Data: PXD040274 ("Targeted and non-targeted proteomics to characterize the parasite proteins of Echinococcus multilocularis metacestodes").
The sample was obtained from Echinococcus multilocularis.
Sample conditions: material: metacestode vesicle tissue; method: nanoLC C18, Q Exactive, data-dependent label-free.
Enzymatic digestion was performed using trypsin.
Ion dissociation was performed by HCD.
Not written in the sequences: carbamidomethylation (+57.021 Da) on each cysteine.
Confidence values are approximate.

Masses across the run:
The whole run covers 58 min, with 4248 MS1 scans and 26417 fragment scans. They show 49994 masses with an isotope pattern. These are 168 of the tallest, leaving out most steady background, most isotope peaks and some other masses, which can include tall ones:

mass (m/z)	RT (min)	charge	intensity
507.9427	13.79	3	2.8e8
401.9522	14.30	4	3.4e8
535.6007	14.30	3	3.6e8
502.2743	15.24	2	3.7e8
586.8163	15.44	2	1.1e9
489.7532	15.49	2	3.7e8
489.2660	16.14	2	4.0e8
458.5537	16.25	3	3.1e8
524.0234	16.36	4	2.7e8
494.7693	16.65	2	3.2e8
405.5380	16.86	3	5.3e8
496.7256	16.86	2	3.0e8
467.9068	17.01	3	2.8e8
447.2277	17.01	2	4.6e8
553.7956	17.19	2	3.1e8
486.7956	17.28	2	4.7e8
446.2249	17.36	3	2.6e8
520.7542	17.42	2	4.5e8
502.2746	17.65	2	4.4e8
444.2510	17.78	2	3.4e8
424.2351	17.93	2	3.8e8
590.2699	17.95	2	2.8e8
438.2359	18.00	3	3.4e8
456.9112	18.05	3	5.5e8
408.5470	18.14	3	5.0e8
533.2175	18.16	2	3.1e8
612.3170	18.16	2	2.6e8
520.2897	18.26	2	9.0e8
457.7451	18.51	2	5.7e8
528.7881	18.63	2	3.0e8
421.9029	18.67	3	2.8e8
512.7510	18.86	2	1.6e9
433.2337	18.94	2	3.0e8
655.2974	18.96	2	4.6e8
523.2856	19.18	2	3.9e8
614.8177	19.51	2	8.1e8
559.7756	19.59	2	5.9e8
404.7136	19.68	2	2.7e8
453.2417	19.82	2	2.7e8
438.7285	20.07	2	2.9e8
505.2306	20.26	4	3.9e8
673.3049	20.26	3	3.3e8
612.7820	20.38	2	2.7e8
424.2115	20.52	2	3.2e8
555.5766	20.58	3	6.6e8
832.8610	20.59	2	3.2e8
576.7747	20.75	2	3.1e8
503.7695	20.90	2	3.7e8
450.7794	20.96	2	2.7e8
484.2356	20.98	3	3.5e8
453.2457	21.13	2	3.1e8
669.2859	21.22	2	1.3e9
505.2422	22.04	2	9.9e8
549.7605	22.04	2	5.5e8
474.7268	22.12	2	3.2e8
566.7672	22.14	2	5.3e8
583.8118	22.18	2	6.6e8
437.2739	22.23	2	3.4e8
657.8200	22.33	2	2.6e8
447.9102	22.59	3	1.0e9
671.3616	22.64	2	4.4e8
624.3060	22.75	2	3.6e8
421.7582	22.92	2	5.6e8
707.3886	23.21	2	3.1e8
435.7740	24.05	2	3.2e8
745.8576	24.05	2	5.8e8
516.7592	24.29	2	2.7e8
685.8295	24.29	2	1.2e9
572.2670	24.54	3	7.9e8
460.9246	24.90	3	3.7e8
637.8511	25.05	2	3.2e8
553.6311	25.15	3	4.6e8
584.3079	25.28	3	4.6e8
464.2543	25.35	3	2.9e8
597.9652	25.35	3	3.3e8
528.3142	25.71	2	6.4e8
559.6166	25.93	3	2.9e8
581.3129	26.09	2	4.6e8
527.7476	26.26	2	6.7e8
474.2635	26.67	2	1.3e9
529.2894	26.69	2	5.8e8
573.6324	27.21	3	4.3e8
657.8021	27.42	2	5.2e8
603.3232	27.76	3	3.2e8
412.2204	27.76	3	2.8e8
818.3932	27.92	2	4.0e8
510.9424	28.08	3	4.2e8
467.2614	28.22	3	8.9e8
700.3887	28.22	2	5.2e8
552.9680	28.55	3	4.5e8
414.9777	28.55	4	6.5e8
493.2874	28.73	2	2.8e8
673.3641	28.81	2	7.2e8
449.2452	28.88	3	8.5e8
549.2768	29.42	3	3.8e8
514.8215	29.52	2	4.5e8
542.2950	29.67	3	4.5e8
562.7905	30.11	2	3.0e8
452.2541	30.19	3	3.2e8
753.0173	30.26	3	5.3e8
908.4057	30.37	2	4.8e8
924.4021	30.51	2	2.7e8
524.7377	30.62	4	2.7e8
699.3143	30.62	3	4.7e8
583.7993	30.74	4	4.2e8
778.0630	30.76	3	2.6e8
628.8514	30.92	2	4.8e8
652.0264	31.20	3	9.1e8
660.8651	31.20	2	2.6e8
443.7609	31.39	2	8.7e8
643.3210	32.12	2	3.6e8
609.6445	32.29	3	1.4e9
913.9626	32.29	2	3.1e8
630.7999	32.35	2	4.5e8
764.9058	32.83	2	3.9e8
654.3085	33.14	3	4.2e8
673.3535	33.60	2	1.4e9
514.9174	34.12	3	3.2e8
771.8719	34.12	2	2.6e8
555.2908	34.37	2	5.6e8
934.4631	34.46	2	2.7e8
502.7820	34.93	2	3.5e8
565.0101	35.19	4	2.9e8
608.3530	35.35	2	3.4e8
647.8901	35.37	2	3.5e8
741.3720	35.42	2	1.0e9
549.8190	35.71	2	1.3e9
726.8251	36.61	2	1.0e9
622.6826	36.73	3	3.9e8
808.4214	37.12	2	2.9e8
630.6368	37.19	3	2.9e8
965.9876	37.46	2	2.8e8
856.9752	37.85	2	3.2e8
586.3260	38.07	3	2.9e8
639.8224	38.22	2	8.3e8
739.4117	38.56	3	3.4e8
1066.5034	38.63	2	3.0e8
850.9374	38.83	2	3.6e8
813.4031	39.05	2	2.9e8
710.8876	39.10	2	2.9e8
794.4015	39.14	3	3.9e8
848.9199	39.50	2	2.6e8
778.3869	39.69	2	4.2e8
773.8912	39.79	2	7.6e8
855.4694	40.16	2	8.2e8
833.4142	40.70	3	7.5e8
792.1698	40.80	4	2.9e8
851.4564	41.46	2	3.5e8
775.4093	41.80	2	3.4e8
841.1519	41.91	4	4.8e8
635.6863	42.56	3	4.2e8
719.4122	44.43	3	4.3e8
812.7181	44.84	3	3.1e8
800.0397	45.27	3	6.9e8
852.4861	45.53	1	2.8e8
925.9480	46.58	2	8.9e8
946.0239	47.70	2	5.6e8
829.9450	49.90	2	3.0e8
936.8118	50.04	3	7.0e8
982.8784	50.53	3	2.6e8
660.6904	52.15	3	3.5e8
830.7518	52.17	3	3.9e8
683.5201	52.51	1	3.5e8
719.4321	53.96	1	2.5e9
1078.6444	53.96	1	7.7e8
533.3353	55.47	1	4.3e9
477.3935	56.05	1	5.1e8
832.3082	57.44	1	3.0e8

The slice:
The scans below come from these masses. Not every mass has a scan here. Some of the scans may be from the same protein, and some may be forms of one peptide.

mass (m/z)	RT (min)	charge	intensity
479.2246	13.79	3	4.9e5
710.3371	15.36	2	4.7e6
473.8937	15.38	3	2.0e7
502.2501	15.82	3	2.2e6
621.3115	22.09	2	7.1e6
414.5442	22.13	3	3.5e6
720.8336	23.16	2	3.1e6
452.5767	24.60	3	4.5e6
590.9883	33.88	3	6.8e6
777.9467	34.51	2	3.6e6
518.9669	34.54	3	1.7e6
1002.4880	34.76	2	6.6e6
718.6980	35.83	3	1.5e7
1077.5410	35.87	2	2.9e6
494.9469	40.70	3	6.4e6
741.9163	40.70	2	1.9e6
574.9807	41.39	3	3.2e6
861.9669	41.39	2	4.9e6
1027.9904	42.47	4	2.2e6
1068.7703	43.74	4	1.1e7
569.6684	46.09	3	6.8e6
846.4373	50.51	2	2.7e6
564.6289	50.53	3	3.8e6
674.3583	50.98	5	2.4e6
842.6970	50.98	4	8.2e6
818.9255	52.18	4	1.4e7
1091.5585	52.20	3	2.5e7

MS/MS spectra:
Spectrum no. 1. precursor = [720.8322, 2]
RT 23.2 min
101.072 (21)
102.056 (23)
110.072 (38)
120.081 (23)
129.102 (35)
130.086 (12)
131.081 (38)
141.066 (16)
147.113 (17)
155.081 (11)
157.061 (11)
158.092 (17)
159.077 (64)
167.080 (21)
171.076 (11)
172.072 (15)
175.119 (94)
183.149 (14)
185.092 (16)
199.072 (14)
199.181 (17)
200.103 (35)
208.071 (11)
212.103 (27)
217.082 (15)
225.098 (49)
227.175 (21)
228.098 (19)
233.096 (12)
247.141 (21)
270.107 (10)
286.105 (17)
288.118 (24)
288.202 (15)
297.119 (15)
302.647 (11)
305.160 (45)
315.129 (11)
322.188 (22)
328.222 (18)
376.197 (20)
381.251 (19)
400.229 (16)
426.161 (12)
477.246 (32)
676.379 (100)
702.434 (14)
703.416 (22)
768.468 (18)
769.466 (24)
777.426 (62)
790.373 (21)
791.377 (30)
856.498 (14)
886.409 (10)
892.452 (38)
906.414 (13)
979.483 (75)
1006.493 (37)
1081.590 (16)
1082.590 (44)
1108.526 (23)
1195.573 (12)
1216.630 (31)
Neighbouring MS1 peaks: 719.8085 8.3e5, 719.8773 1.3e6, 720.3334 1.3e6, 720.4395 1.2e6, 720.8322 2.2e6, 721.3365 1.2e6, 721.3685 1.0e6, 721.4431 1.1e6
Rank 1: GTSSESDTPSAVFR
Probability: 99%
Source protein: Talin 2 (EmuJ_001166200, A0A068XTY4)
Interpreted peaks:
y1: 175.119
y2: 322.188
y6: 676.379
y7: 777.426
y8: 892.452
y9: 979.483
y10: 1108.526
b2: 159.077
y1-NH3: 158.092
y2-NH3: 305.160
b2-H2O: 141.066
b3-H2O: 228.098
b4-H2O: 315.129
a2: 131.081
int PS-H2O: 167.080
int PS: 185.092
int SE-H2O: 199.072
int SE: 217.082
immonium E: 102.056
immonium F: 120.081

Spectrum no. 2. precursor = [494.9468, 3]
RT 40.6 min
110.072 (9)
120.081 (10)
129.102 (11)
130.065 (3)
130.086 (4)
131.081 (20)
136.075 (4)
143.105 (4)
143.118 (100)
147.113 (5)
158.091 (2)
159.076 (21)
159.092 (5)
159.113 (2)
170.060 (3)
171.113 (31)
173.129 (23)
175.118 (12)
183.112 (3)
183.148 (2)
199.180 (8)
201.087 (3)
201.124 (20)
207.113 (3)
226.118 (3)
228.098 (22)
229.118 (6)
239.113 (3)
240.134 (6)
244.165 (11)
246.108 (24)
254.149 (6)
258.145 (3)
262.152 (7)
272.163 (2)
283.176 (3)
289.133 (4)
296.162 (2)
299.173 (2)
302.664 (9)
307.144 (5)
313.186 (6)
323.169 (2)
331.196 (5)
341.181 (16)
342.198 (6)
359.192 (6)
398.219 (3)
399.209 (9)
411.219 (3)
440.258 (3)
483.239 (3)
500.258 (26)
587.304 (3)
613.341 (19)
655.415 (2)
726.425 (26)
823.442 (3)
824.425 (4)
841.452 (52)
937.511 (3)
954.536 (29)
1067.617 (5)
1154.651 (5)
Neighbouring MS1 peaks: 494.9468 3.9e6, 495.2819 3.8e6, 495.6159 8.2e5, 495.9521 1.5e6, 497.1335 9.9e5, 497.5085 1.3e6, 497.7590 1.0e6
Rank 1: AVSASLIDLLTHSR
Probability: 99%
Source protein: Talin 2 (EmuJ_001166200, A0A068XTY4)
Interpreted peaks:
y1: 175.118
y2: 262.152
y3: 399.209
y4: 500.258
y5: 613.341
y6: 726.425
y7: 841.452
y8: 954.536
y9: 1067.617
y10: 1154.651
b2: 171.113
b3: 258.145
y1-NH3: 158.091
y7-H2O: 823.442
y7-NH3: 824.425
y8-NH3: 937.511
b3-H2O: 240.134
a2: 143.118
int SA-CO: 131.081
int SA: 159.076
int SL-CO: 173.129
int SL-H2O: 183.112
int SL: 201.124
int SAS-H2O: 228.098
int ID: 229.118
int TH: 239.113
int SAS: 246.108
int ASL-H2O: 254.149
int ASL: 272.163
int SASL: 359.192
immonium H: 110.072

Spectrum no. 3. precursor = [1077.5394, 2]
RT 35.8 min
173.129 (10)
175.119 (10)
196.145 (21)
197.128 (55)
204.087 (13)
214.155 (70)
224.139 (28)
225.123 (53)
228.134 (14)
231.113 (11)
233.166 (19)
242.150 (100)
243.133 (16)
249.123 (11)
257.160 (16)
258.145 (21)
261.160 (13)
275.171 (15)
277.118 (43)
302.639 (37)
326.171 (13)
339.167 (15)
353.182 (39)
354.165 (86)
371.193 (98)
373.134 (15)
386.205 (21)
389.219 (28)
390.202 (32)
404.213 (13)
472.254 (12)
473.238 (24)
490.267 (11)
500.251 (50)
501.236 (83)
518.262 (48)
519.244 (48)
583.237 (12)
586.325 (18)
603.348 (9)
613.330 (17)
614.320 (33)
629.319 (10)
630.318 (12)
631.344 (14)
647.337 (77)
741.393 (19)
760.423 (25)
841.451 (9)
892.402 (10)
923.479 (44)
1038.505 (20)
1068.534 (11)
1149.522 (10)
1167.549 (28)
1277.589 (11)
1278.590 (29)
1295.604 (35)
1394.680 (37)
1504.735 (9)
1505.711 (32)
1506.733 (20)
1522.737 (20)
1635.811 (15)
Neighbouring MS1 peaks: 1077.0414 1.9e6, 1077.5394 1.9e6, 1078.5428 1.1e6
Rank 1: QLEFIQVQEDYIKDEQK isolated at M+1
Probability: 99%
Source protein: 26S proteasome regulatory subunit 6B (EmuJ_000223000, A0A087W186)
Interpreted peaks:
y2: 275.171
y3: 404.213
y4: 519.244
y5: 647.337
y6: 760.423
y7: 923.479
y8: 1038.505
y9: 1167.549
y10: 1295.604
y11: 1394.680
y12: 1522.737
y13: 1635.811
b2: 242.150
b3: 371.193
b4: 518.262
b5: 631.344
b12: 1506.733
y2-H2O: 257.160
y2-NH3: 258.145
y3-H2O: 386.205
y5-H2O: 629.319
y5-NH3: 630.318
y9-H2O: 1149.522
y10-H2O: 1277.589
y10-NH3: 1278.590
y12-H2O: 1504.735
y12-NH3: 1505.711
b2-H2O: 224.139
b2-NH3: 225.123
b3-H2O: 353.182
b3-NH3: 354.165
b4-H2O: 500.251
b4-NH3: 501.236
b5-H2O: 613.330
b5-NH3: 614.320
b6-H2O: 741.393
b7-NH3: 841.451
a2: 214.155
a4: 490.267
a5: 603.348
p-NH3++: 1068.534
int QV: 228.134
int FI-CO: 233.166
int LE: 243.133
int EF-CO: 249.123
int FI: 261.160
int EF: 277.118
int QED: 373.134
int FIQ: 389.219
int LEF: 390.202

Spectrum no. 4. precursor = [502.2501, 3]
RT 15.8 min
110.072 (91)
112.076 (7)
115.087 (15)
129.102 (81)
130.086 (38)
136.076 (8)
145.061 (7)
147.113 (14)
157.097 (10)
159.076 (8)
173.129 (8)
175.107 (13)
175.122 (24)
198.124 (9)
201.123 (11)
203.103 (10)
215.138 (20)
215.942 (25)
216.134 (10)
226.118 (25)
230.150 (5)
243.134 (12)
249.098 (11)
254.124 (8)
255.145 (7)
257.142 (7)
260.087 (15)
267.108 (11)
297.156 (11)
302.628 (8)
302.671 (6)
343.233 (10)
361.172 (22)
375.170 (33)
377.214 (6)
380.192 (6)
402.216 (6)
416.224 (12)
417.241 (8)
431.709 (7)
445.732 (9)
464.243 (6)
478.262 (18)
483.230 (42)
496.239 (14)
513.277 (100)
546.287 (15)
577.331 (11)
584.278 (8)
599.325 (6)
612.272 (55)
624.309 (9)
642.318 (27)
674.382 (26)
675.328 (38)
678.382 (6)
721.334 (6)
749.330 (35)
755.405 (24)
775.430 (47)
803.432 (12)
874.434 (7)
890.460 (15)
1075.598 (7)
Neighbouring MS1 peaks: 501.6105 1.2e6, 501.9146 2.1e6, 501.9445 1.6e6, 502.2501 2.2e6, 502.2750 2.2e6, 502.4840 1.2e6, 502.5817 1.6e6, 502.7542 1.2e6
Rank 1: NRPDEHLEPSGPR isolated at M+1
Probability: 99%
Source protein: Talin 2 (EmuJ_001166200, A0A068XTY4)
Interpreted peaks:
y1: 175.122
y4: 416.224
y5: 513.277
y5++: 257.142
y6: 642.318
y7: 755.405
b4: 483.230
b5: 612.272
b6: 749.330
b6++: 375.170
b7++: 431.709
y2-NH3: 255.145
y6-H2O: 624.309
b2-NH3: 254.124
a5: 584.278
a6: 721.334
int SG: 145.061
int LE-CO: 215.138
int LE: 243.134
int EH-H2O: 249.098
int EH: 267.108
int EHL: 380.192
immonium H: 110.072

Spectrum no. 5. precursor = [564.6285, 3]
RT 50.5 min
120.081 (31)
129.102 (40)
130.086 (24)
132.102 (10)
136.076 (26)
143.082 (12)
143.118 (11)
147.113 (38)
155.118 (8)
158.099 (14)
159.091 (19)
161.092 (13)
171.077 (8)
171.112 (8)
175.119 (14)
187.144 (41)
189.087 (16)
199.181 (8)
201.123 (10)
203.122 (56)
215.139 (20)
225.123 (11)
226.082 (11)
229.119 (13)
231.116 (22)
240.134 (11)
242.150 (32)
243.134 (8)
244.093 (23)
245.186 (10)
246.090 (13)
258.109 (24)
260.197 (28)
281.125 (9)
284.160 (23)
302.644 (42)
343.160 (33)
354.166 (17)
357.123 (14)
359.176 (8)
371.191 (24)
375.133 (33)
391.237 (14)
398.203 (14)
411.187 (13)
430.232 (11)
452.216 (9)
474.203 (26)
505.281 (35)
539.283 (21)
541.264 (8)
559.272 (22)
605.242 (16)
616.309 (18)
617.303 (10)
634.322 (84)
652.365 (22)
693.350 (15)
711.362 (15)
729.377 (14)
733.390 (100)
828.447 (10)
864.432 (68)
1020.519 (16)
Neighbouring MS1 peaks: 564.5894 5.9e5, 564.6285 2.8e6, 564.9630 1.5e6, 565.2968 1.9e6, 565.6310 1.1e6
Rank 1: STLQELGVMVENMIK
Probability: 99%
Source protein: Talin 2 (EmuJ_001166200, A0A068XTY4)
Interpreted peaks:
y1: 147.113
y2: 260.197
y3: 391.237
y4: 505.281
y5: 634.322
y6: 733.390
y7: 864.432
y9: 1020.519
b2: 189.087
b4: 430.232
b5: 559.272
b7: 729.377
b8: 828.447
y1-H2O: 129.102
y1-NH3: 130.086
y5-H2O: 616.309
b2-H2O: 171.077
b3-H2O: 284.160
b5-H2O: 541.264
b7-H2O: 711.362
a2: 161.092
int LG-CO: 143.118
int LG: 171.112
int TL-CO: 187.144
int VE-CO: 201.123
int VM-CO: 203.122
int TL: 215.139
int EL-H2O: 225.123
int EN-H2O: 226.082
int VE: 229.119
int VM: 231.116
int LQ: 242.150
int EL: 243.134
int EN: 244.093
int NM: 246.090
int QE: 258.109
int VEN: 343.160
int ENM-H2O: 357.123
int NMI: 359.176
int LQE: 371.191
int ENM: 375.133
int MVEN: 474.203

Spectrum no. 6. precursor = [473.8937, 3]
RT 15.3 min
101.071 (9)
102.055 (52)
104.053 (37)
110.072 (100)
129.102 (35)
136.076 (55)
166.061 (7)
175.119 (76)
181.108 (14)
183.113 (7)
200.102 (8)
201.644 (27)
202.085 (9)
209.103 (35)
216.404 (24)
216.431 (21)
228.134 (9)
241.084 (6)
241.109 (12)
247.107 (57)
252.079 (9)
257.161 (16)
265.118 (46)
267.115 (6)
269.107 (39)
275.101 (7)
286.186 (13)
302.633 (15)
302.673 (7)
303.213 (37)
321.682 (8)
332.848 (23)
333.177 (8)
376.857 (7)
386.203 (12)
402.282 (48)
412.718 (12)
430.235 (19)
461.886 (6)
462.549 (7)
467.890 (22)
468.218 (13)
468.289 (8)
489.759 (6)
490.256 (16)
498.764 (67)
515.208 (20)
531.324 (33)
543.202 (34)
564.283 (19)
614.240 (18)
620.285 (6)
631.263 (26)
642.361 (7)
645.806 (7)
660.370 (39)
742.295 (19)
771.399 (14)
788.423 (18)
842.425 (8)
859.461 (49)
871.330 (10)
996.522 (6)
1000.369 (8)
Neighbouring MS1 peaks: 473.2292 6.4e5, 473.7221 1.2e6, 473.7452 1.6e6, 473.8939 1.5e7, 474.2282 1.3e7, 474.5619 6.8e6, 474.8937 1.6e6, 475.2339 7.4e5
Rank 1: EYMHAQEEVKR
Probability: 99%
Source protein: 26S proteasome regulatory subunit 6B (EmuJ_000223000, A0A087W186)
Interpreted peaks:
y1: 175.119
y2: 303.213
y3: 402.282
y3++: 201.644
y4: 531.324
y5: 660.370
y6: 788.423
y7: 859.461
y7++: 430.235
y8: 996.522
y8++: 498.764
y8+++: 332.848
y9++: 564.283
y2-NH3: 286.186
y4-H2O++: 257.161
y5-H2O: 642.361
y5-H2O++: 321.682
y6-NH3: 771.399
y6-NH3++: 386.203
y8-H2O++: 489.759
b2-H2O: 275.101
b4-H2O: 543.202
b5-H2O: 614.240
b6-H2O: 742.295
b7-H2O: 871.330
a1: 102.055
a2: 265.118
p-H2O+++: 467.890
p-NH3+++: 468.218
int HA-CO: 181.108
int AQ: 200.102
int HA: 209.103
int MH-CO: 241.109
int MH: 269.107
immonium Q: 101.071
immonium M: 104.053
immonium H: 110.072
immonium Y: 136.076

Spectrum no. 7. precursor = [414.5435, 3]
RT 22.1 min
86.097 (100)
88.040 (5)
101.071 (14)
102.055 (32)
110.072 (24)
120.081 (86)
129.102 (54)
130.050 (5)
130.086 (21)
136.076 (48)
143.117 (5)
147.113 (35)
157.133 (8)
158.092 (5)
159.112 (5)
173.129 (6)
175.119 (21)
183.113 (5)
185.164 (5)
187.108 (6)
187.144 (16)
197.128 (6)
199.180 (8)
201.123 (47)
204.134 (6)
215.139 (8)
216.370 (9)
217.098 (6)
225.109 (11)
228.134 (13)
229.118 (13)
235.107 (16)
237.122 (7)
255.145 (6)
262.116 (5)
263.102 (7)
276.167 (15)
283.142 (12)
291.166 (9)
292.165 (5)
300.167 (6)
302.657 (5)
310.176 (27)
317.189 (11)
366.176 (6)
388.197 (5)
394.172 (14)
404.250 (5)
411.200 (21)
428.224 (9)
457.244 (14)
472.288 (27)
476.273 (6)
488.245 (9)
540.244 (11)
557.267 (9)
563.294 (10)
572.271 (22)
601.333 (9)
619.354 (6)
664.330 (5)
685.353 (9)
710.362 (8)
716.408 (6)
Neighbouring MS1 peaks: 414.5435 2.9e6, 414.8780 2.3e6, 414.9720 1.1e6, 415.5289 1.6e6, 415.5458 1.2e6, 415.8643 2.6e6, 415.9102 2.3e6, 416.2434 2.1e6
Rank 1: KGNQELDFYK
Probability: 99%
Source protein: 26S proteasome regulatory subunit 6B (EmuJ_000223000, A0A087W186)
Interpreted peaks:
y1: 147.113
y2: 310.176
y3: 457.244
y4: 572.271
y5: 685.353
b3: 300.167
b4: 428.224
b5: 557.267
y1-H2O: 129.102
y1-NH3: 130.086
y2-H2O: 292.165
b3-NH3: 283.142
b4-NH3: 411.200
b5-NH3: 540.244
int LD-CO: 201.123
int LD: 229.118
int DF-CO: 235.107
int DF: 263.102
immonium L/I: 86.097
immonium D: 88.040
immonium Q: 101.071
immonium E: 102.055
immonium F: 120.081
immonium Y: 136.076

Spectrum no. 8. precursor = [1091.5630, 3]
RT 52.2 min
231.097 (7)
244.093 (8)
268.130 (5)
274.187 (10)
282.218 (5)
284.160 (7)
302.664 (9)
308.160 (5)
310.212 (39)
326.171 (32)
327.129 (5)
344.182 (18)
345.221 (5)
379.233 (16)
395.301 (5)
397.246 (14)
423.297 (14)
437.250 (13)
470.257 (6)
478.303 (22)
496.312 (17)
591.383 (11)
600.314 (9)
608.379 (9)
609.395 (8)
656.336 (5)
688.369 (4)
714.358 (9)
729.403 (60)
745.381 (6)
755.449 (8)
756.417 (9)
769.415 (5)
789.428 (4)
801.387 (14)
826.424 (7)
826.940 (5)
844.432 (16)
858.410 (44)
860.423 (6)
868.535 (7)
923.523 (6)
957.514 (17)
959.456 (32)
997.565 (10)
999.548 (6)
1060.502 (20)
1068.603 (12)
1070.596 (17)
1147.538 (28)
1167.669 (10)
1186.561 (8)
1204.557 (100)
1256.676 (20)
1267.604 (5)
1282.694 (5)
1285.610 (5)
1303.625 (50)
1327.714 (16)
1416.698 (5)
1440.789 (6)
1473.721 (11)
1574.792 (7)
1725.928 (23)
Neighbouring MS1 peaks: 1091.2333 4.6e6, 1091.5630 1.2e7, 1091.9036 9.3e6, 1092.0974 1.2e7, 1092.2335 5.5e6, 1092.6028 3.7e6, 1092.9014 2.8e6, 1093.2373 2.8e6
Rank 1: SVPLVIGQFLEAVDQTTGIVGSTTGSNYYVR isolated at M+1
Probability: 65%
Alternative assignments: SVPLVIGQFLEAVDQ(deam)TTGIVGSTTGSNYYVR (prob. 25%); SVPLVIGQ(deam)FLEAVDQTTGIVGSTTGSNYYVR (prob. 5%)
Source protein: 26S proteasome regulatory subunit 6B (EmuJ_000223000, A0A087W186)
Interpreted peaks, taking the likeliest candidate:
y2: 274.187
y3: 437.250
y4: 600.314
y5: 714.358
y6: 801.387
y7: 858.410
y8: 959.456
y9: 1060.502
y10: 1147.538
y11: 1204.557
y12: 1303.625
y13: 1416.698
y14: 1473.721
b3: 284.160
b4: 397.246
b5: 496.312
b6: 609.395
y12-H2O: 1285.610
b4-H2O: 379.233
b5-H2O: 478.303
b6-H2O: 591.383
int DQ: 244.093
int VPL: 310.212
int PLVI: 423.297
int PLVIGQ: 608.379

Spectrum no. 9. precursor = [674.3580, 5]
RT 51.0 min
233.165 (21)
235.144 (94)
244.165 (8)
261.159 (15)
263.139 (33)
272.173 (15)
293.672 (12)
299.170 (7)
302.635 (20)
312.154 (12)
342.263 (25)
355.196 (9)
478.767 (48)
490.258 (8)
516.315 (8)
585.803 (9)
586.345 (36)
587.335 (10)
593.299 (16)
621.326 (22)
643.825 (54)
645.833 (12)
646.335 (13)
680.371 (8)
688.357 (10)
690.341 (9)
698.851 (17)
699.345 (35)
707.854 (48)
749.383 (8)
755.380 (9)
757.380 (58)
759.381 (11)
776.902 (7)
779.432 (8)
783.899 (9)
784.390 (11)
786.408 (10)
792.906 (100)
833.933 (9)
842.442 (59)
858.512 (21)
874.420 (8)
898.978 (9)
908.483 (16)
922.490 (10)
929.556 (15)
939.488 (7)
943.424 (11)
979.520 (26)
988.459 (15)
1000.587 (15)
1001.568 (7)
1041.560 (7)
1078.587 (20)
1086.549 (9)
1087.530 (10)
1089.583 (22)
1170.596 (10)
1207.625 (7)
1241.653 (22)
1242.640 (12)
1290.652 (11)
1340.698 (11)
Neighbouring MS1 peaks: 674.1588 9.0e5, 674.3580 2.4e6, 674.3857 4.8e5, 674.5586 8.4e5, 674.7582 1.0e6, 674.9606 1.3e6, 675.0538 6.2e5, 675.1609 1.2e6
Rank 1: YVSAATVHLVEAVETLVAVQTNDALADSARPR isolated at M+1
Probability: 90%
Source protein: Talin 2 (EmuJ_001166200, A0A068XTY4)
Interpreted peaks:
y2: 272.173
y5: 586.345
y5++: 293.672
y9++: 478.767
y12++: 643.825
y13++: 707.854
y14++: 757.380
y15++: 792.906
y17++: 898.978
b2: 263.139
b6: 593.299
b10: 1041.560
b11: 1170.596
b11++: 585.803
b12: 1241.653
b12++: 621.326
b13: 1340.698
b16++: 842.442
y7-NH3: 755.380
y9-NH3: 939.488
y13-H2O++: 698.851
y13-NH3++: 699.345
y15-H2O++: 783.899
y15-NH3++: 784.390
y16-NH3++: 833.933
b15-H2O++: 776.902
a2: 235.144
int AVQ: 299.170

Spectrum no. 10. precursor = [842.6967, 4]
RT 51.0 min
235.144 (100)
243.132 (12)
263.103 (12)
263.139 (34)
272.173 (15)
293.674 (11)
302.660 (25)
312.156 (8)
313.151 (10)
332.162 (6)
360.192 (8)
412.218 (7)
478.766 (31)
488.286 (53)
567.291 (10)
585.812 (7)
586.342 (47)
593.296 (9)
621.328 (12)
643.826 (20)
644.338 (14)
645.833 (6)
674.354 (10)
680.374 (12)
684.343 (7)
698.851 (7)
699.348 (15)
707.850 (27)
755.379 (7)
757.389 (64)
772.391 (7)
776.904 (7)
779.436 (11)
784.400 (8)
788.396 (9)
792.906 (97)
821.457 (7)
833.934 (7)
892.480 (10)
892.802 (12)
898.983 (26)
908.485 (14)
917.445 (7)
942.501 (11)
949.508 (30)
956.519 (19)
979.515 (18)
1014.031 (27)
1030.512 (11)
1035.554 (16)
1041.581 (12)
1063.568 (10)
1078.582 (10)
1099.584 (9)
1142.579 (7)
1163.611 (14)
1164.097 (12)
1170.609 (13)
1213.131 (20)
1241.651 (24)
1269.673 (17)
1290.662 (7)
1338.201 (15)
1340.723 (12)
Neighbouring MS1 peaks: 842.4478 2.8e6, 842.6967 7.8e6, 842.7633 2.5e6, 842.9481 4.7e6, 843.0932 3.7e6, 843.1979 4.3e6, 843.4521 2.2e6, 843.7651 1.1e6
Rank 1: YVSAATVHLVEAVETLVAVQTNDALADSARPR isolated at M+1
Probability: 99%
Source protein: Talin 2 (EmuJ_001166200, A0A068XTY4)
Interpreted peaks:
y2: 272.173
y5: 586.342
y5++: 293.674
y9: 956.519
y9++: 478.766
y12++: 643.826
y13++: 707.850
y14++: 757.389
y15++: 792.906
y17++: 898.983
y18++: 949.508
y19++: 1014.031
y20++: 1063.568
y22++: 1163.611
y23++: 1213.131
y24++: 1269.673
y25++: 1338.201
y25+++: 892.480
y30+++: 1035.554
b2: 263.139
b6: 593.296
b9: 942.501
b10: 1041.581
b11: 1170.609
b11++: 585.812
b12: 1241.651
b12++: 621.328
b13: 1340.723
y6-NH3: 684.343
y7-NH3: 755.379
y13-H2O++: 698.851
y13-NH3++: 699.348
y15-NH3++: 784.400
y16-NH3++: 833.934
b3-H2O: 332.162
b7-H2O: 674.354
b15-H2O++: 776.904
a2: 235.144

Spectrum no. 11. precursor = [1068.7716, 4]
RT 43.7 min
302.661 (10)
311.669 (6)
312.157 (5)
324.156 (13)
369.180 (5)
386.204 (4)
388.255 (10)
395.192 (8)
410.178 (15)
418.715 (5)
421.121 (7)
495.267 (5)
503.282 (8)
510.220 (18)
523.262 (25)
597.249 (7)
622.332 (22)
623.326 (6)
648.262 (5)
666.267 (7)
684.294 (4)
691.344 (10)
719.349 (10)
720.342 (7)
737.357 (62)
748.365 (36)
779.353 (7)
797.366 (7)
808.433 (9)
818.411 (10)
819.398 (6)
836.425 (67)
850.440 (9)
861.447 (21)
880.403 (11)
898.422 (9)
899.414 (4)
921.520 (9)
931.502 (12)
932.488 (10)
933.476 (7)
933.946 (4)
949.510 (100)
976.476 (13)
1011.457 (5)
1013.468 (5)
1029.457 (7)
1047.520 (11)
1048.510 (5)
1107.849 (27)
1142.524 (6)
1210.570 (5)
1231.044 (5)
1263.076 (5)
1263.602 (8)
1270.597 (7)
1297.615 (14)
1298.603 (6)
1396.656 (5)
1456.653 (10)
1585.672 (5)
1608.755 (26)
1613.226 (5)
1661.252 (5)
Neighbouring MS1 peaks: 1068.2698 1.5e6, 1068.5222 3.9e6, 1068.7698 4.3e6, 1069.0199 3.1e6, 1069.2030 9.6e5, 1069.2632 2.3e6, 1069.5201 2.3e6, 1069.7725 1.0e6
Rank 1: HSNALVDVLPPEADSSITMLQADEKPDVSYADIGGMDLQK isolated at M+2
Probability: 90%
Source protein: 26S proteasome regulatory subunit 6B (EmuJ_000223000, A0A087W186)
Interpreted peaks:
y3: 388.255
y4: 503.282
y6: 691.344
y7: 748.365
y8: 861.447
y9: 976.476
y10: 1047.520
y11: 1210.570
y12: 1297.615
y15: 1608.755
y31+++: 1107.849
b4: 410.178
b5: 523.262
b6: 622.332
b6++: 311.669
b7: 737.357
b7++: 369.180
b8: 836.425
b8++: 418.715
b9: 949.510
b6-H2O++: 302.661
b7-H2O: 719.349
b8-H2O: 818.411
b8-NH3: 819.398
b9-H2O: 931.502
b9-NH3: 932.488
a5: 495.267
a8: 808.433
a9: 921.520
int PDV: 312.157
int PPE: 324.156
int SNAL: 386.204
int PPEA: 395.192
int PPEAD: 510.220
int PPEADS: 597.249

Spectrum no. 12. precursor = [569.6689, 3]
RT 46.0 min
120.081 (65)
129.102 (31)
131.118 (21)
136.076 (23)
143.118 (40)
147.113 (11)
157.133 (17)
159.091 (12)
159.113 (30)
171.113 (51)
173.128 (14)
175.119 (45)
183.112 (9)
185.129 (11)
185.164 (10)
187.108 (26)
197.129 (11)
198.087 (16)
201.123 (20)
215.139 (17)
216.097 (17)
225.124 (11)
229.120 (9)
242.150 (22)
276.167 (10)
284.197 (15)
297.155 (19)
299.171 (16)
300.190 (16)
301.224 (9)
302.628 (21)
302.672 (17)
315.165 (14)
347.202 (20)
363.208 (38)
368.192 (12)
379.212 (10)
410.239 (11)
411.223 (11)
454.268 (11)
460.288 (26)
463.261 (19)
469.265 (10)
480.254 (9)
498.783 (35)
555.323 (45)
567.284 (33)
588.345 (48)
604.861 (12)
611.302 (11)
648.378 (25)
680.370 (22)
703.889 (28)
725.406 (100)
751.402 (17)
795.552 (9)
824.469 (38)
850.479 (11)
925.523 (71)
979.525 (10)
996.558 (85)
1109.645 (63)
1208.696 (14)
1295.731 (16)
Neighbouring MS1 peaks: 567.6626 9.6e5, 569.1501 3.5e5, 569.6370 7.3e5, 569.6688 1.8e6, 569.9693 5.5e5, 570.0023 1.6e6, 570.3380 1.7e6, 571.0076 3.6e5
Rank 1: IGLQSVLATVHQLATR
Probability: 99%
Source protein: Talin 2 (EmuJ_001166200, A0A068XTY4)
Interpreted peaks:
y1: 175.119
y2: 276.167
y3: 347.202
y4: 460.288
y5: 588.345
y6: 725.406
y6++: 363.208
y7: 824.469
y8: 925.523
y8++: 463.261
y9: 996.558
y9++: 498.783
y10: 1109.645
y10++: 555.323
y11: 1208.696
y11++: 604.861
y12: 1295.731
y12++: 648.378
b2: 171.113
b3: 284.197
y9-NH3: 979.525
y13-NH3++: 703.889
a2: 143.118
int LA-CO: 157.133
int SV-CO: 159.113
int TV-CO: 173.128
int TV-H2O: 183.112
int LA: 185.129
int SV: 187.108
int QS-H2O: 198.087
int TV: 201.123
int QS: 216.097
int LQ: 242.150
int QSV-H2O: 297.155
int GLQ: 299.171
int SVL: 300.190
int QSV: 315.165
int HQL: 379.212

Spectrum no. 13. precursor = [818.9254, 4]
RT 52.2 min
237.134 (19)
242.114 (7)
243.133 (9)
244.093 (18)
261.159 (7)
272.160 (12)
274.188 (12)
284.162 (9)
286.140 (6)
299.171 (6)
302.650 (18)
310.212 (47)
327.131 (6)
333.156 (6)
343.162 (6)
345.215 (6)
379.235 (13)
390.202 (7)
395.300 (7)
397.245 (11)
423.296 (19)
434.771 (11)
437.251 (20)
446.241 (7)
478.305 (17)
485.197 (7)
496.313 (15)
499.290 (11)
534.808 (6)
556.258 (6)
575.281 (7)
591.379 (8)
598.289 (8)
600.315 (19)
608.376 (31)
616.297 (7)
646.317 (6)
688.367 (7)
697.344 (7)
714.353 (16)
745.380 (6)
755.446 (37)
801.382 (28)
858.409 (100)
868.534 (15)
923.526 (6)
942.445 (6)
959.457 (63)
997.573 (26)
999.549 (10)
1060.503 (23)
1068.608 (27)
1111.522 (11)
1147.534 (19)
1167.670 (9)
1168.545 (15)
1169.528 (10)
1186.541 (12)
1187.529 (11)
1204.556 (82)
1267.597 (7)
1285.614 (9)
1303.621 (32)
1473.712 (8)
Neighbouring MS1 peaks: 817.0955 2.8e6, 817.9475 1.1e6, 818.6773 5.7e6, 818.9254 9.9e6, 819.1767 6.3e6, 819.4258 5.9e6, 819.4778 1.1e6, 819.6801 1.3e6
Rank 1: SVPLVIGQFLEAVDQTTGIVGSTTGSNYYVR isolated at M+1
Probability: 90%
Source protein: 26S proteasome regulatory subunit 6B (EmuJ_000223000, A0A087W186)
Interpreted peaks:
y2: 274.188
y3: 437.251
y4: 600.315
y5: 714.353
y6: 801.382
y7: 858.409
y8: 959.457
y9: 1060.503
y10: 1147.534
y11: 1204.556
y12: 1303.621
y14: 1473.712
b3: 284.162
b4: 397.245
b5: 496.313
y8-NH3: 942.445
y11-H2O: 1186.541
y11-NH3: 1187.529
y12-H2O: 1285.614
b4-H2O: 379.235
b5-H2O: 478.305
b6-H2O: 591.379
b9-H2O: 923.526
int LE: 243.133
int DQ: 244.093
int FL: 261.159
int TGI: 272.160
int AVD: 286.140
int IGQ: 299.171
int VPL: 310.212
int YY: 327.131
int GQF: 333.156
int VDQ: 343.162
int FLE: 390.202
int PLVI: 423.296
int IGQF: 446.241
int PLVIGQ: 608.376

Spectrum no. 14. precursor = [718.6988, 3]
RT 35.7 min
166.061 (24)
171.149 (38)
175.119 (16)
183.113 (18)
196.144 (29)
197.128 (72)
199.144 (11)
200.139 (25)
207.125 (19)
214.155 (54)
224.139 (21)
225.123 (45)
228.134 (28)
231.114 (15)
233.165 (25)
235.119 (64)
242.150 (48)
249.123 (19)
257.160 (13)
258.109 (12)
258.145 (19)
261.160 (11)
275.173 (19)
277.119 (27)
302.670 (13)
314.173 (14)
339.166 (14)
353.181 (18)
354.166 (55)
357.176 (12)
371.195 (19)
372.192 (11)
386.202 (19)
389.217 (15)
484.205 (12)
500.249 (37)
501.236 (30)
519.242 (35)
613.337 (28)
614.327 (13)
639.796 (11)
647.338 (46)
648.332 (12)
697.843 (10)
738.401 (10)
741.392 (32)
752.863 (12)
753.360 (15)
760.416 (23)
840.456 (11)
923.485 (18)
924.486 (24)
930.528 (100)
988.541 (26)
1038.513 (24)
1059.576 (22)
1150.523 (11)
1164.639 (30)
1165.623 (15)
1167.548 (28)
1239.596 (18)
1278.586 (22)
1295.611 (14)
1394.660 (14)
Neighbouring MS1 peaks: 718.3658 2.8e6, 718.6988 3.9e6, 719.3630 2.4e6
Rank 1: QLEFIQVQEDYIKDEQK isolated at M+1
Probability: 99%
Source protein: 26S proteasome regulatory subunit 6B (EmuJ_000223000, A0A087W186)
Interpreted peaks:
y2: 275.173
y4: 519.242
y5: 647.338
y6: 760.416
y7: 923.485
y8: 1038.513
y9: 1167.548
y10: 1295.611
y11++: 697.843
b2: 242.150
b3: 371.195
y2-H2O: 257.160
y2-NH3: 258.145
y3-H2O: 386.202
y9-NH3: 1150.523
y10-NH3: 1278.586
y10-NH3++: 639.796
y12-H2O++: 752.863
y12-NH3++: 753.360
b2-H2O: 224.139
b2-NH3: 225.123
b3-H2O: 353.181
b3-NH3: 354.166
b4-H2O: 500.249
b4-NH3: 501.236
b5-H2O: 613.337
b5-NH3: 614.327
b6-H2O: 741.392
b7-H2O: 840.456
a2: 214.155
int QV-CO: 200.139
int QV: 228.134
int FI-CO: 233.165
int EF-CO: 249.123
int QE: 258.109
int FI: 261.160
int EF: 277.119
int VQE-H2O: 339.166
int VQE: 357.176
int FIQ: 389.217
y7 isotope: 924.486

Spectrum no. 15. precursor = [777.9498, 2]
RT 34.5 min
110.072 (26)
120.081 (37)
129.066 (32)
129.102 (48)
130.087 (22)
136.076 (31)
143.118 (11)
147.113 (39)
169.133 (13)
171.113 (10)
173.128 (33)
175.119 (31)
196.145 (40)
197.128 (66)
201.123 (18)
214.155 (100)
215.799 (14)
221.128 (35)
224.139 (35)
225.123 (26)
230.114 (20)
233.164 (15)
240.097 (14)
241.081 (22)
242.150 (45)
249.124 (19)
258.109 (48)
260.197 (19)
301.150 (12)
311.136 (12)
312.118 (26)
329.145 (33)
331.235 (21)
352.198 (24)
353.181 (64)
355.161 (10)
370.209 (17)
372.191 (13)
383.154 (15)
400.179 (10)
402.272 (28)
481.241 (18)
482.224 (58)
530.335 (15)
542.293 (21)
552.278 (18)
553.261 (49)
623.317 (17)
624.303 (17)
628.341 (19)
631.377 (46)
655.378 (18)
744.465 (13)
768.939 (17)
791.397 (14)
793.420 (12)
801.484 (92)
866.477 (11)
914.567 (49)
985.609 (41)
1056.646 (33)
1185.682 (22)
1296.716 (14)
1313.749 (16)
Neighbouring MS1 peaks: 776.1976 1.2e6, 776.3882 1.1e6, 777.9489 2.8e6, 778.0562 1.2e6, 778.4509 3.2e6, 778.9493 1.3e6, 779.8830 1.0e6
Rank 1: QIQEAALGITQAALK
Probability: 99%
Source protein: Talin 2 (EmuJ_001166200, A0A068XTY4)
Interpreted peaks:
y1: 147.113
y2: 260.197
y3: 331.235
y4: 402.272
y5: 530.335
y6: 631.377
y7: 744.465
y8: 801.484
y9: 914.567
y10: 985.609
y11: 1056.646
y12: 1185.682
y13: 1313.749
b2: 242.150
b3: 370.209
y1-H2O: 129.102
y1-NH3: 130.087
y13-NH3: 1296.716
b2-H2O: 224.139
b2-NH3: 225.123
b3-H2O: 352.198
b3-NH3: 353.181
b4-H2O: 481.241
b4-NH3: 482.224
b5-H2O: 552.278
b5-NH3: 553.261
b6-H2O: 623.317
b6-NH3: 624.303
b8-H2O: 793.420
a2: 214.155
p-H2O++: 768.939
int LG-CO: 143.118
int LG: 171.113
int TQ: 230.114
int QE-H2O: 240.097
int QE: 258.109
int TQA: 301.150
int QEA-H2O: 311.136
int QEA: 329.145
int TQAA: 372.191

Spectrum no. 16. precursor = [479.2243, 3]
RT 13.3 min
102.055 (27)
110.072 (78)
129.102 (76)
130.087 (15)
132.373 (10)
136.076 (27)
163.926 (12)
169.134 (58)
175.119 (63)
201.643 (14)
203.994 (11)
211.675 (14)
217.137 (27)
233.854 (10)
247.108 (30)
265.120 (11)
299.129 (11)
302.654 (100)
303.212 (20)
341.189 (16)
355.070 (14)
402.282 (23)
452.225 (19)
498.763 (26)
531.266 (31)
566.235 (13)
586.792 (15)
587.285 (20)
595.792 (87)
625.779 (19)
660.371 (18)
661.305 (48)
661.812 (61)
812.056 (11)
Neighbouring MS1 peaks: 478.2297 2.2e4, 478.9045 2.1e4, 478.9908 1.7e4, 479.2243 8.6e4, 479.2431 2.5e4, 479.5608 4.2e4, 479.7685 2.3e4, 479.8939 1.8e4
Relative to scan 6, this peptide measures about 15.99 Da heavier. Shared peaks include that scan's y1, y2, y3, y3++, y5 and y8++.
Rank 1: EYM(ox)HAQEEVKR
Probability: 95%
Source protein: 26S proteasome regulatory subunit 6B (EmuJ_000223000, A0A087W186)
Interpreted peaks:
y1: 175.119
y2: 303.212
y3: 402.282
y3++: 201.643
y5: 660.371
y8++: 498.763
a1: 102.055
a2: 265.120
immonium H: 110.072
immonium Y: 136.076

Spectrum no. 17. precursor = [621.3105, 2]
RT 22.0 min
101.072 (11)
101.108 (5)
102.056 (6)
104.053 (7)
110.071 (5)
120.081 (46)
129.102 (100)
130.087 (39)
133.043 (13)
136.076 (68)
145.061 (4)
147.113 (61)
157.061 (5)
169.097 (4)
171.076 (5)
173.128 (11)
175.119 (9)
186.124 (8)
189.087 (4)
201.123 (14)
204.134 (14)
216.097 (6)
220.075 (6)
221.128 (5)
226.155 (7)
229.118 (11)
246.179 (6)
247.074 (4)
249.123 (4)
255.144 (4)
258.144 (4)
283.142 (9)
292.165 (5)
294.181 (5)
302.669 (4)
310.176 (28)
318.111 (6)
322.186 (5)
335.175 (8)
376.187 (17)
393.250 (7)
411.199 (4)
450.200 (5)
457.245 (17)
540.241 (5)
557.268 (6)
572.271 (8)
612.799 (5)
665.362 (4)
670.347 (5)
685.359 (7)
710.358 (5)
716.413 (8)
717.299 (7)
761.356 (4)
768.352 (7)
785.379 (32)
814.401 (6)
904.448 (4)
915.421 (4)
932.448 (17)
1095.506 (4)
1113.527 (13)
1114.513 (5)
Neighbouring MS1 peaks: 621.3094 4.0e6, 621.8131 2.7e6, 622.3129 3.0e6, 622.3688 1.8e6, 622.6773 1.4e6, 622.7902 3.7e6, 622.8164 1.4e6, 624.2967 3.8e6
The same neutral mass as scan 7, at another charge and at about the same time. The peaks in common include scan 7's b5, y1, y2, y3, y4 and y5.
Rank 1: KGNQELDFYK
Probability: 99%
Source protein: 26S proteasome regulatory subunit 6B (EmuJ_000223000, A0A087W186)
Interpreted peaks:
y1: 147.113
y2: 310.176
y3: 457.245
y4: 572.271
y5: 685.359
y6: 814.401
y9: 1113.527
b2: 186.124
b5: 557.268
b6: 670.347
b7: 785.379
b8: 932.448
b9: 1095.506
y1-H2O: 129.102
y1-NH3: 130.087
y2-H2O: 292.165
b2-NH3: 169.097
b3-NH3: 283.142
b4-NH3: 411.199
b5-NH3: 540.241
b7-NH3: 768.352
b8-NH3: 915.421
a1: 101.108
a8: 904.448
p-NH3++: 612.799
int LD-CO: 201.123
int LD: 229.118
int LDF: 376.187
immonium Q: 101.072
immonium E: 102.056
immonium F: 120.081
immonium Y: 136.076

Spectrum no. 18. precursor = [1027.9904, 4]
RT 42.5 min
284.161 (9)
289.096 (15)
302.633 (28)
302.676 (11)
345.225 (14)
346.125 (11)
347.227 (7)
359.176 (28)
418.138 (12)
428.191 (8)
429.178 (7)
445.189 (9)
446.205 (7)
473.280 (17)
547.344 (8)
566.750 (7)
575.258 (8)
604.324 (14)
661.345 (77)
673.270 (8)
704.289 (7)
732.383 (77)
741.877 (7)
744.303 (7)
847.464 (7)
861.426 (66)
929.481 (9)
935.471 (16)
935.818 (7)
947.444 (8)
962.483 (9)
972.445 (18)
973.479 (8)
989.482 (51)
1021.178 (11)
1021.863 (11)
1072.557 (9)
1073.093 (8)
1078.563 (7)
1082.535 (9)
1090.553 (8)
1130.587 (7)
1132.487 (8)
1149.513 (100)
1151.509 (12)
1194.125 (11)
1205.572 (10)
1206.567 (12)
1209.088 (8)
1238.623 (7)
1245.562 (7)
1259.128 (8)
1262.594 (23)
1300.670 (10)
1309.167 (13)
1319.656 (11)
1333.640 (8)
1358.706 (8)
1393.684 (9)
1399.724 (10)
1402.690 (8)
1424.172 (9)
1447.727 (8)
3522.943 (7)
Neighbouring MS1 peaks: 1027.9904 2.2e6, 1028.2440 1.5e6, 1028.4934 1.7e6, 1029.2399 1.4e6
Rank 1: MNLSEEVDLEDYVARPDKISGADINAICQEAGMQAVR isolated at M+1
Probability: 50%
Alternative assignments: MNLSEEVDLEDYVARPDKISGADIN(deam)AICQEAGMQAVR (prob. 40%)
Source protein: 26S proteasome regulatory subunit 6B (EmuJ_000223000, A0A087W186)
Interpreted peaks, taking the likeliest candidate:
y3: 345.225
y4: 473.280
y5: 604.324
y6: 661.345
y7: 732.383
y8: 861.426
y9: 989.482
y10: 1149.513
y11: 1262.594
y12: 1333.640
b3: 359.176
b4: 446.205
b5: 575.258
b6: 704.289
y9-NH3: 972.445
y10-NH3: 1132.487
y10-NH3++: 566.750
y11-NH3: 1245.562
b4-H2O: 428.191
b4-NH3: 429.178
int CQ: 289.096
int SEE: 346.125
int CQE: 418.138

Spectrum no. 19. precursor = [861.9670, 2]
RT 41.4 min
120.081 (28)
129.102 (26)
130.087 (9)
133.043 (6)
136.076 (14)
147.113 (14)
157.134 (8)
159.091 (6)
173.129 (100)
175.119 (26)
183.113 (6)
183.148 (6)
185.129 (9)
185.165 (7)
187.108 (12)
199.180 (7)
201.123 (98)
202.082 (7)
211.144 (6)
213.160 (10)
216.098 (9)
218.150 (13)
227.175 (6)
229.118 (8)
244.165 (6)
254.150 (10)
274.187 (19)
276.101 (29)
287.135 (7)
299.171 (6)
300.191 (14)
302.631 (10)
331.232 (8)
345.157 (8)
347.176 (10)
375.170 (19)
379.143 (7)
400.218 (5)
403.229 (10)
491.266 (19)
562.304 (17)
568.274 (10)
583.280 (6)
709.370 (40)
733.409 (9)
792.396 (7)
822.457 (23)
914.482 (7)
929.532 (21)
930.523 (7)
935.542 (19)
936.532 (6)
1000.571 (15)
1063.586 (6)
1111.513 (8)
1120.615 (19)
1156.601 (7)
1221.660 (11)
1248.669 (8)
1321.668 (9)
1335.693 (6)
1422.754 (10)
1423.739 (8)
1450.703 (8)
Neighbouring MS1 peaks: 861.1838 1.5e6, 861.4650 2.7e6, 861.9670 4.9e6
Rank 1: TVVSNTGQLIFACLAK isolated at M+1
Probability: 99%
Source protein: Talin 2 (EmuJ_001166200, A0A068XTY4)
Interpreted peaks:
y1: 147.113
y2: 218.150
y3: 331.232
y4: 491.266
y5: 562.304
y6: 709.370
y7: 822.457
y8: 935.542
y9: 1063.586
y10: 1120.615
y11: 1221.660
y12: 1335.693
y13: 1422.754
b2: 201.123
b3: 300.191
y1-H2O: 129.102
y1-NH3: 130.087
b2-H2O: 183.113
a2: 173.129
int LA-CO: 157.134
int LA: 185.129
int VS: 187.108
int LI-CO: 199.180
int SN: 202.082
int NT: 216.098
int LI: 227.175
int TGQ: 287.135
int GQL: 299.171
int ACL: 345.157
int FAC: 379.143
int VVSN: 400.218
immonium F: 120.081
immonium C(cam): 133.043

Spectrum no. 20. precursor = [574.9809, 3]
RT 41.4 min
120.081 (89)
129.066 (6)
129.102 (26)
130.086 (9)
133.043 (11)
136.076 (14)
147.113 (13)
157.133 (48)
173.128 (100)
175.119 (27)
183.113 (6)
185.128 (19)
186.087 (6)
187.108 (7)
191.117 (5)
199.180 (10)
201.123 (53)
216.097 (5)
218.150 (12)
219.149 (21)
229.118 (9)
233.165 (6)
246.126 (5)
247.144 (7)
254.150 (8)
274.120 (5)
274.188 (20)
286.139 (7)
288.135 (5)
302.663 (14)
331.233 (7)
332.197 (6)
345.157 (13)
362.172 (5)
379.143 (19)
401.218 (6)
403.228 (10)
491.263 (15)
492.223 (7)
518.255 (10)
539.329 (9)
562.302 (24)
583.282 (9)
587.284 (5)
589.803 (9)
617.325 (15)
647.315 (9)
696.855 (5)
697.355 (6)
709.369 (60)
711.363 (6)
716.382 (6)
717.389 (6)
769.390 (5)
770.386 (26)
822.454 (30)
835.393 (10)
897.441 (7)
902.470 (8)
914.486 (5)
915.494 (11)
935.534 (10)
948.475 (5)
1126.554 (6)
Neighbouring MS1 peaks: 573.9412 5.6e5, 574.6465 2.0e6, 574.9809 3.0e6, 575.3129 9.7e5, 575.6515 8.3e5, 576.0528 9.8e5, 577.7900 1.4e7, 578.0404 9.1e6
Rank 1: TVVSNTGQLIFACLAK isolated at M+1
Probability: 99%
Source protein: Talin 2 (EmuJ_001166200, A0A068XTY4)
Interpreted peaks:
y1: 147.113
y2: 218.150
y3: 331.233
y4: 491.263
y5: 562.302
y6: 709.369
y7: 822.454
y8: 935.534
b2: 201.123
y1-H2O: 129.102
y1-NH3: 130.086
b2-H2O: 183.113
b8-H2O: 769.390
a2: 173.128
int LA-CO: 157.133
int LA: 185.128
int GQ: 186.087
int VS: 187.108
int NT: 216.097
int CL-CO: 246.126
int CL: 274.120
int IFA: 332.197
int ACL: 345.157
int FAC: 379.143
immonium F: 120.081
immonium C(cam): 133.043

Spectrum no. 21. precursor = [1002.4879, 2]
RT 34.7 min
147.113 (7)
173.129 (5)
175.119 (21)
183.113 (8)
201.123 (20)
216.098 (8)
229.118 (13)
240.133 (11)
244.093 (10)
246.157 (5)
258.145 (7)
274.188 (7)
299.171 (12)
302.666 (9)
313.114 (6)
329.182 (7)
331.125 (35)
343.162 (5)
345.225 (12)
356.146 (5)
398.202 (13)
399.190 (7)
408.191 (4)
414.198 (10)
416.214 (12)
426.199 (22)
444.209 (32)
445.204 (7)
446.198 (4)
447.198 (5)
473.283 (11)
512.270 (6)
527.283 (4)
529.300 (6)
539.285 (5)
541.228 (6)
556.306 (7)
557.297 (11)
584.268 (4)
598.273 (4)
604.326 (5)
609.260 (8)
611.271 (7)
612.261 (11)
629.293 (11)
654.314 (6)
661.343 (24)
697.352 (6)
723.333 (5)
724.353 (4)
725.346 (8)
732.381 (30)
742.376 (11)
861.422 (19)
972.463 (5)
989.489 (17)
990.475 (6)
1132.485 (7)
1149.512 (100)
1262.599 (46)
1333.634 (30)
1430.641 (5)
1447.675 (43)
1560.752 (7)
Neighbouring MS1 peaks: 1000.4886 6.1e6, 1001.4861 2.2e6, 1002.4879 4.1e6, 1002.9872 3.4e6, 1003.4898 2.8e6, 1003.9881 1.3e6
Rank 1: ISGADINAICQEAGMQAVR
Probability: 99%
Source protein: 26S proteasome regulatory subunit 6B (EmuJ_000223000, A0A087W186)
Interpreted peaks:
y1: 175.119
y2: 274.188
y3: 345.225
y4: 473.283
y5: 604.326
y6: 661.343
y7: 732.381
y8: 861.422
y9: 989.489
y10: 1149.512
y11: 1262.599
y12: 1333.634
y13: 1447.675
y13++: 724.353
y14: 1560.752
b2: 201.123
b3: 258.145
b4: 329.182
b5: 444.209
b6: 557.297
b8: 742.376
y9-NH3: 972.463
y10-NH3: 1132.485
y13-NH3: 1430.641
b2-H2O: 183.113
b3-H2O: 240.133
b5-H2O: 426.199
b6-H2O: 539.285
b7-NH3: 654.314
b8-NH3: 725.346
a2: 173.129
a5: 416.214
a6: 529.300
int SGA: 216.098
int DI: 229.118
int GAD: 244.093
int INA: 299.171
int SGAD: 331.125
int DIN: 343.162
int ADIN: 414.198

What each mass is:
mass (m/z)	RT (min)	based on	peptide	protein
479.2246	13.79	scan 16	EYM(ox)HAQEEVKR	26S proteasome regulatory subunit 6B (A0A087W186)
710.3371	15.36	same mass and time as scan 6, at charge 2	EYMHAQEEVKR	26S proteasome regulatory subunit 6B (A0A087W186)
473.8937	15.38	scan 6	EYMHAQEEVKR	26S proteasome regulatory subunit 6B (A0A087W186)
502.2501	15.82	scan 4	NRPDEHLEPSGPR isolated at M+1	Talin 2 (A0A068XTY4)
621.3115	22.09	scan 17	KGNQELDFYK	26S proteasome regulatory subunit 6B (A0A087W186)
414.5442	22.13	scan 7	KGNQELDFYK	26S proteasome regulatory subunit 6B (A0A087W186)
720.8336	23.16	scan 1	GTSSESDTPSAVFR	Talin 2 (A0A068XTY4)
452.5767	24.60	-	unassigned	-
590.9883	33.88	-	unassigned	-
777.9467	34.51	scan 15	QIQEAALGITQAALK	Talin 2 (A0A068XTY4)
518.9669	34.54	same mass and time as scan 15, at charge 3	QIQEAALGITQAALK	Talin 2 (A0A068XTY4)
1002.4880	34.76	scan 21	ISGADINAICQEAGMQAVR	26S proteasome regulatory subunit 6B (A0A087W186)
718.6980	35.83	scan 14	QLEFIQVQEDYIKDEQK isolated at M+1	26S proteasome regulatory subunit 6B (A0A087W186)
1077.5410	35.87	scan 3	QLEFIQVQEDYIKDEQK isolated at M+1	26S proteasome regulatory subunit 6B (A0A087W186)
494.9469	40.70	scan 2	AVSASLIDLLTHSR	Talin 2 (A0A068XTY4)
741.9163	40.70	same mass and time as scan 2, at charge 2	AVSASLIDLLTHSR	Talin 2 (A0A068XTY4)
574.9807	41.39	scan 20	TVVSNTGQLIFACLAK isolated at M+1	Talin 2 (A0A068XTY4)
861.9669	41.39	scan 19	TVVSNTGQLIFACLAK isolated at M+1	Talin 2 (A0A068XTY4)
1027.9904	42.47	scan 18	MNLSEEVDLEDYVARPDKISGADINAICQEAGMQAVR isolated at M+1 (uncertain)	26S proteasome regulatory subunit 6B (A0A087W186)
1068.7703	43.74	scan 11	HSNALVDVLPPEADSSITMLQADEKPDVSYADIGGMDLQK isolated at M+2	26S proteasome regulatory subunit 6B (A0A087W186)
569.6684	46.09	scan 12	IGLQSVLATVHQLATR	Talin 2 (A0A068XTY4)
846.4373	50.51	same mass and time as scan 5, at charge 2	STLQELGVMVENMIK	Talin 2 (A0A068XTY4)
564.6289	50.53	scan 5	STLQELGVMVENMIK	Talin 2 (A0A068XTY4)
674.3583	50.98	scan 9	YVSAATVHLVEAVETLVAVQTNDALADSARPR isolated at M+1	Talin 2 (A0A068XTY4)
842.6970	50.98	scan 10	YVSAATVHLVEAVETLVAVQTNDALADSARPR isolated at M+1	Talin 2 (A0A068XTY4)
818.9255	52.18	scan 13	SVPLVIGQFLEAVDQTTGIVGSTTGSNYYVR isolated at M+1	26S proteasome regulatory subunit 6B (A0A087W186)
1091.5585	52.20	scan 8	SVPLVIGQFLEAVDQTTGIVGSTTGSNYYVR isolated at M+1 (uncertain)	26S proteasome regulatory subunit 6B (A0A087W186)

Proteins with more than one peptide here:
- Scans 1, 2, 4, 5, 9, 10, 12, 15, 19 and 20: 8 peptides of Talin 2 (EmuJ_001166200, A0A068XTY4). These scans cover residues 2362-2375, 2455-2470, 2503-2517, 2591-2605, 2646-2659, 2820-2851, 2863-2878 and 2914-2926 of its 3006 residues.
- Scans 3, 6, 7, 8, 11, 13, 14, 16, 17, 18 and 21: 7 peptides of 26S proteasome regulatory subunit 6B (EmuJ_000223000, A0A087W186). These scans cover residues 47-63, 68-78, 81-111, 132-171, 349-385 and 406-415 of its 415 residues.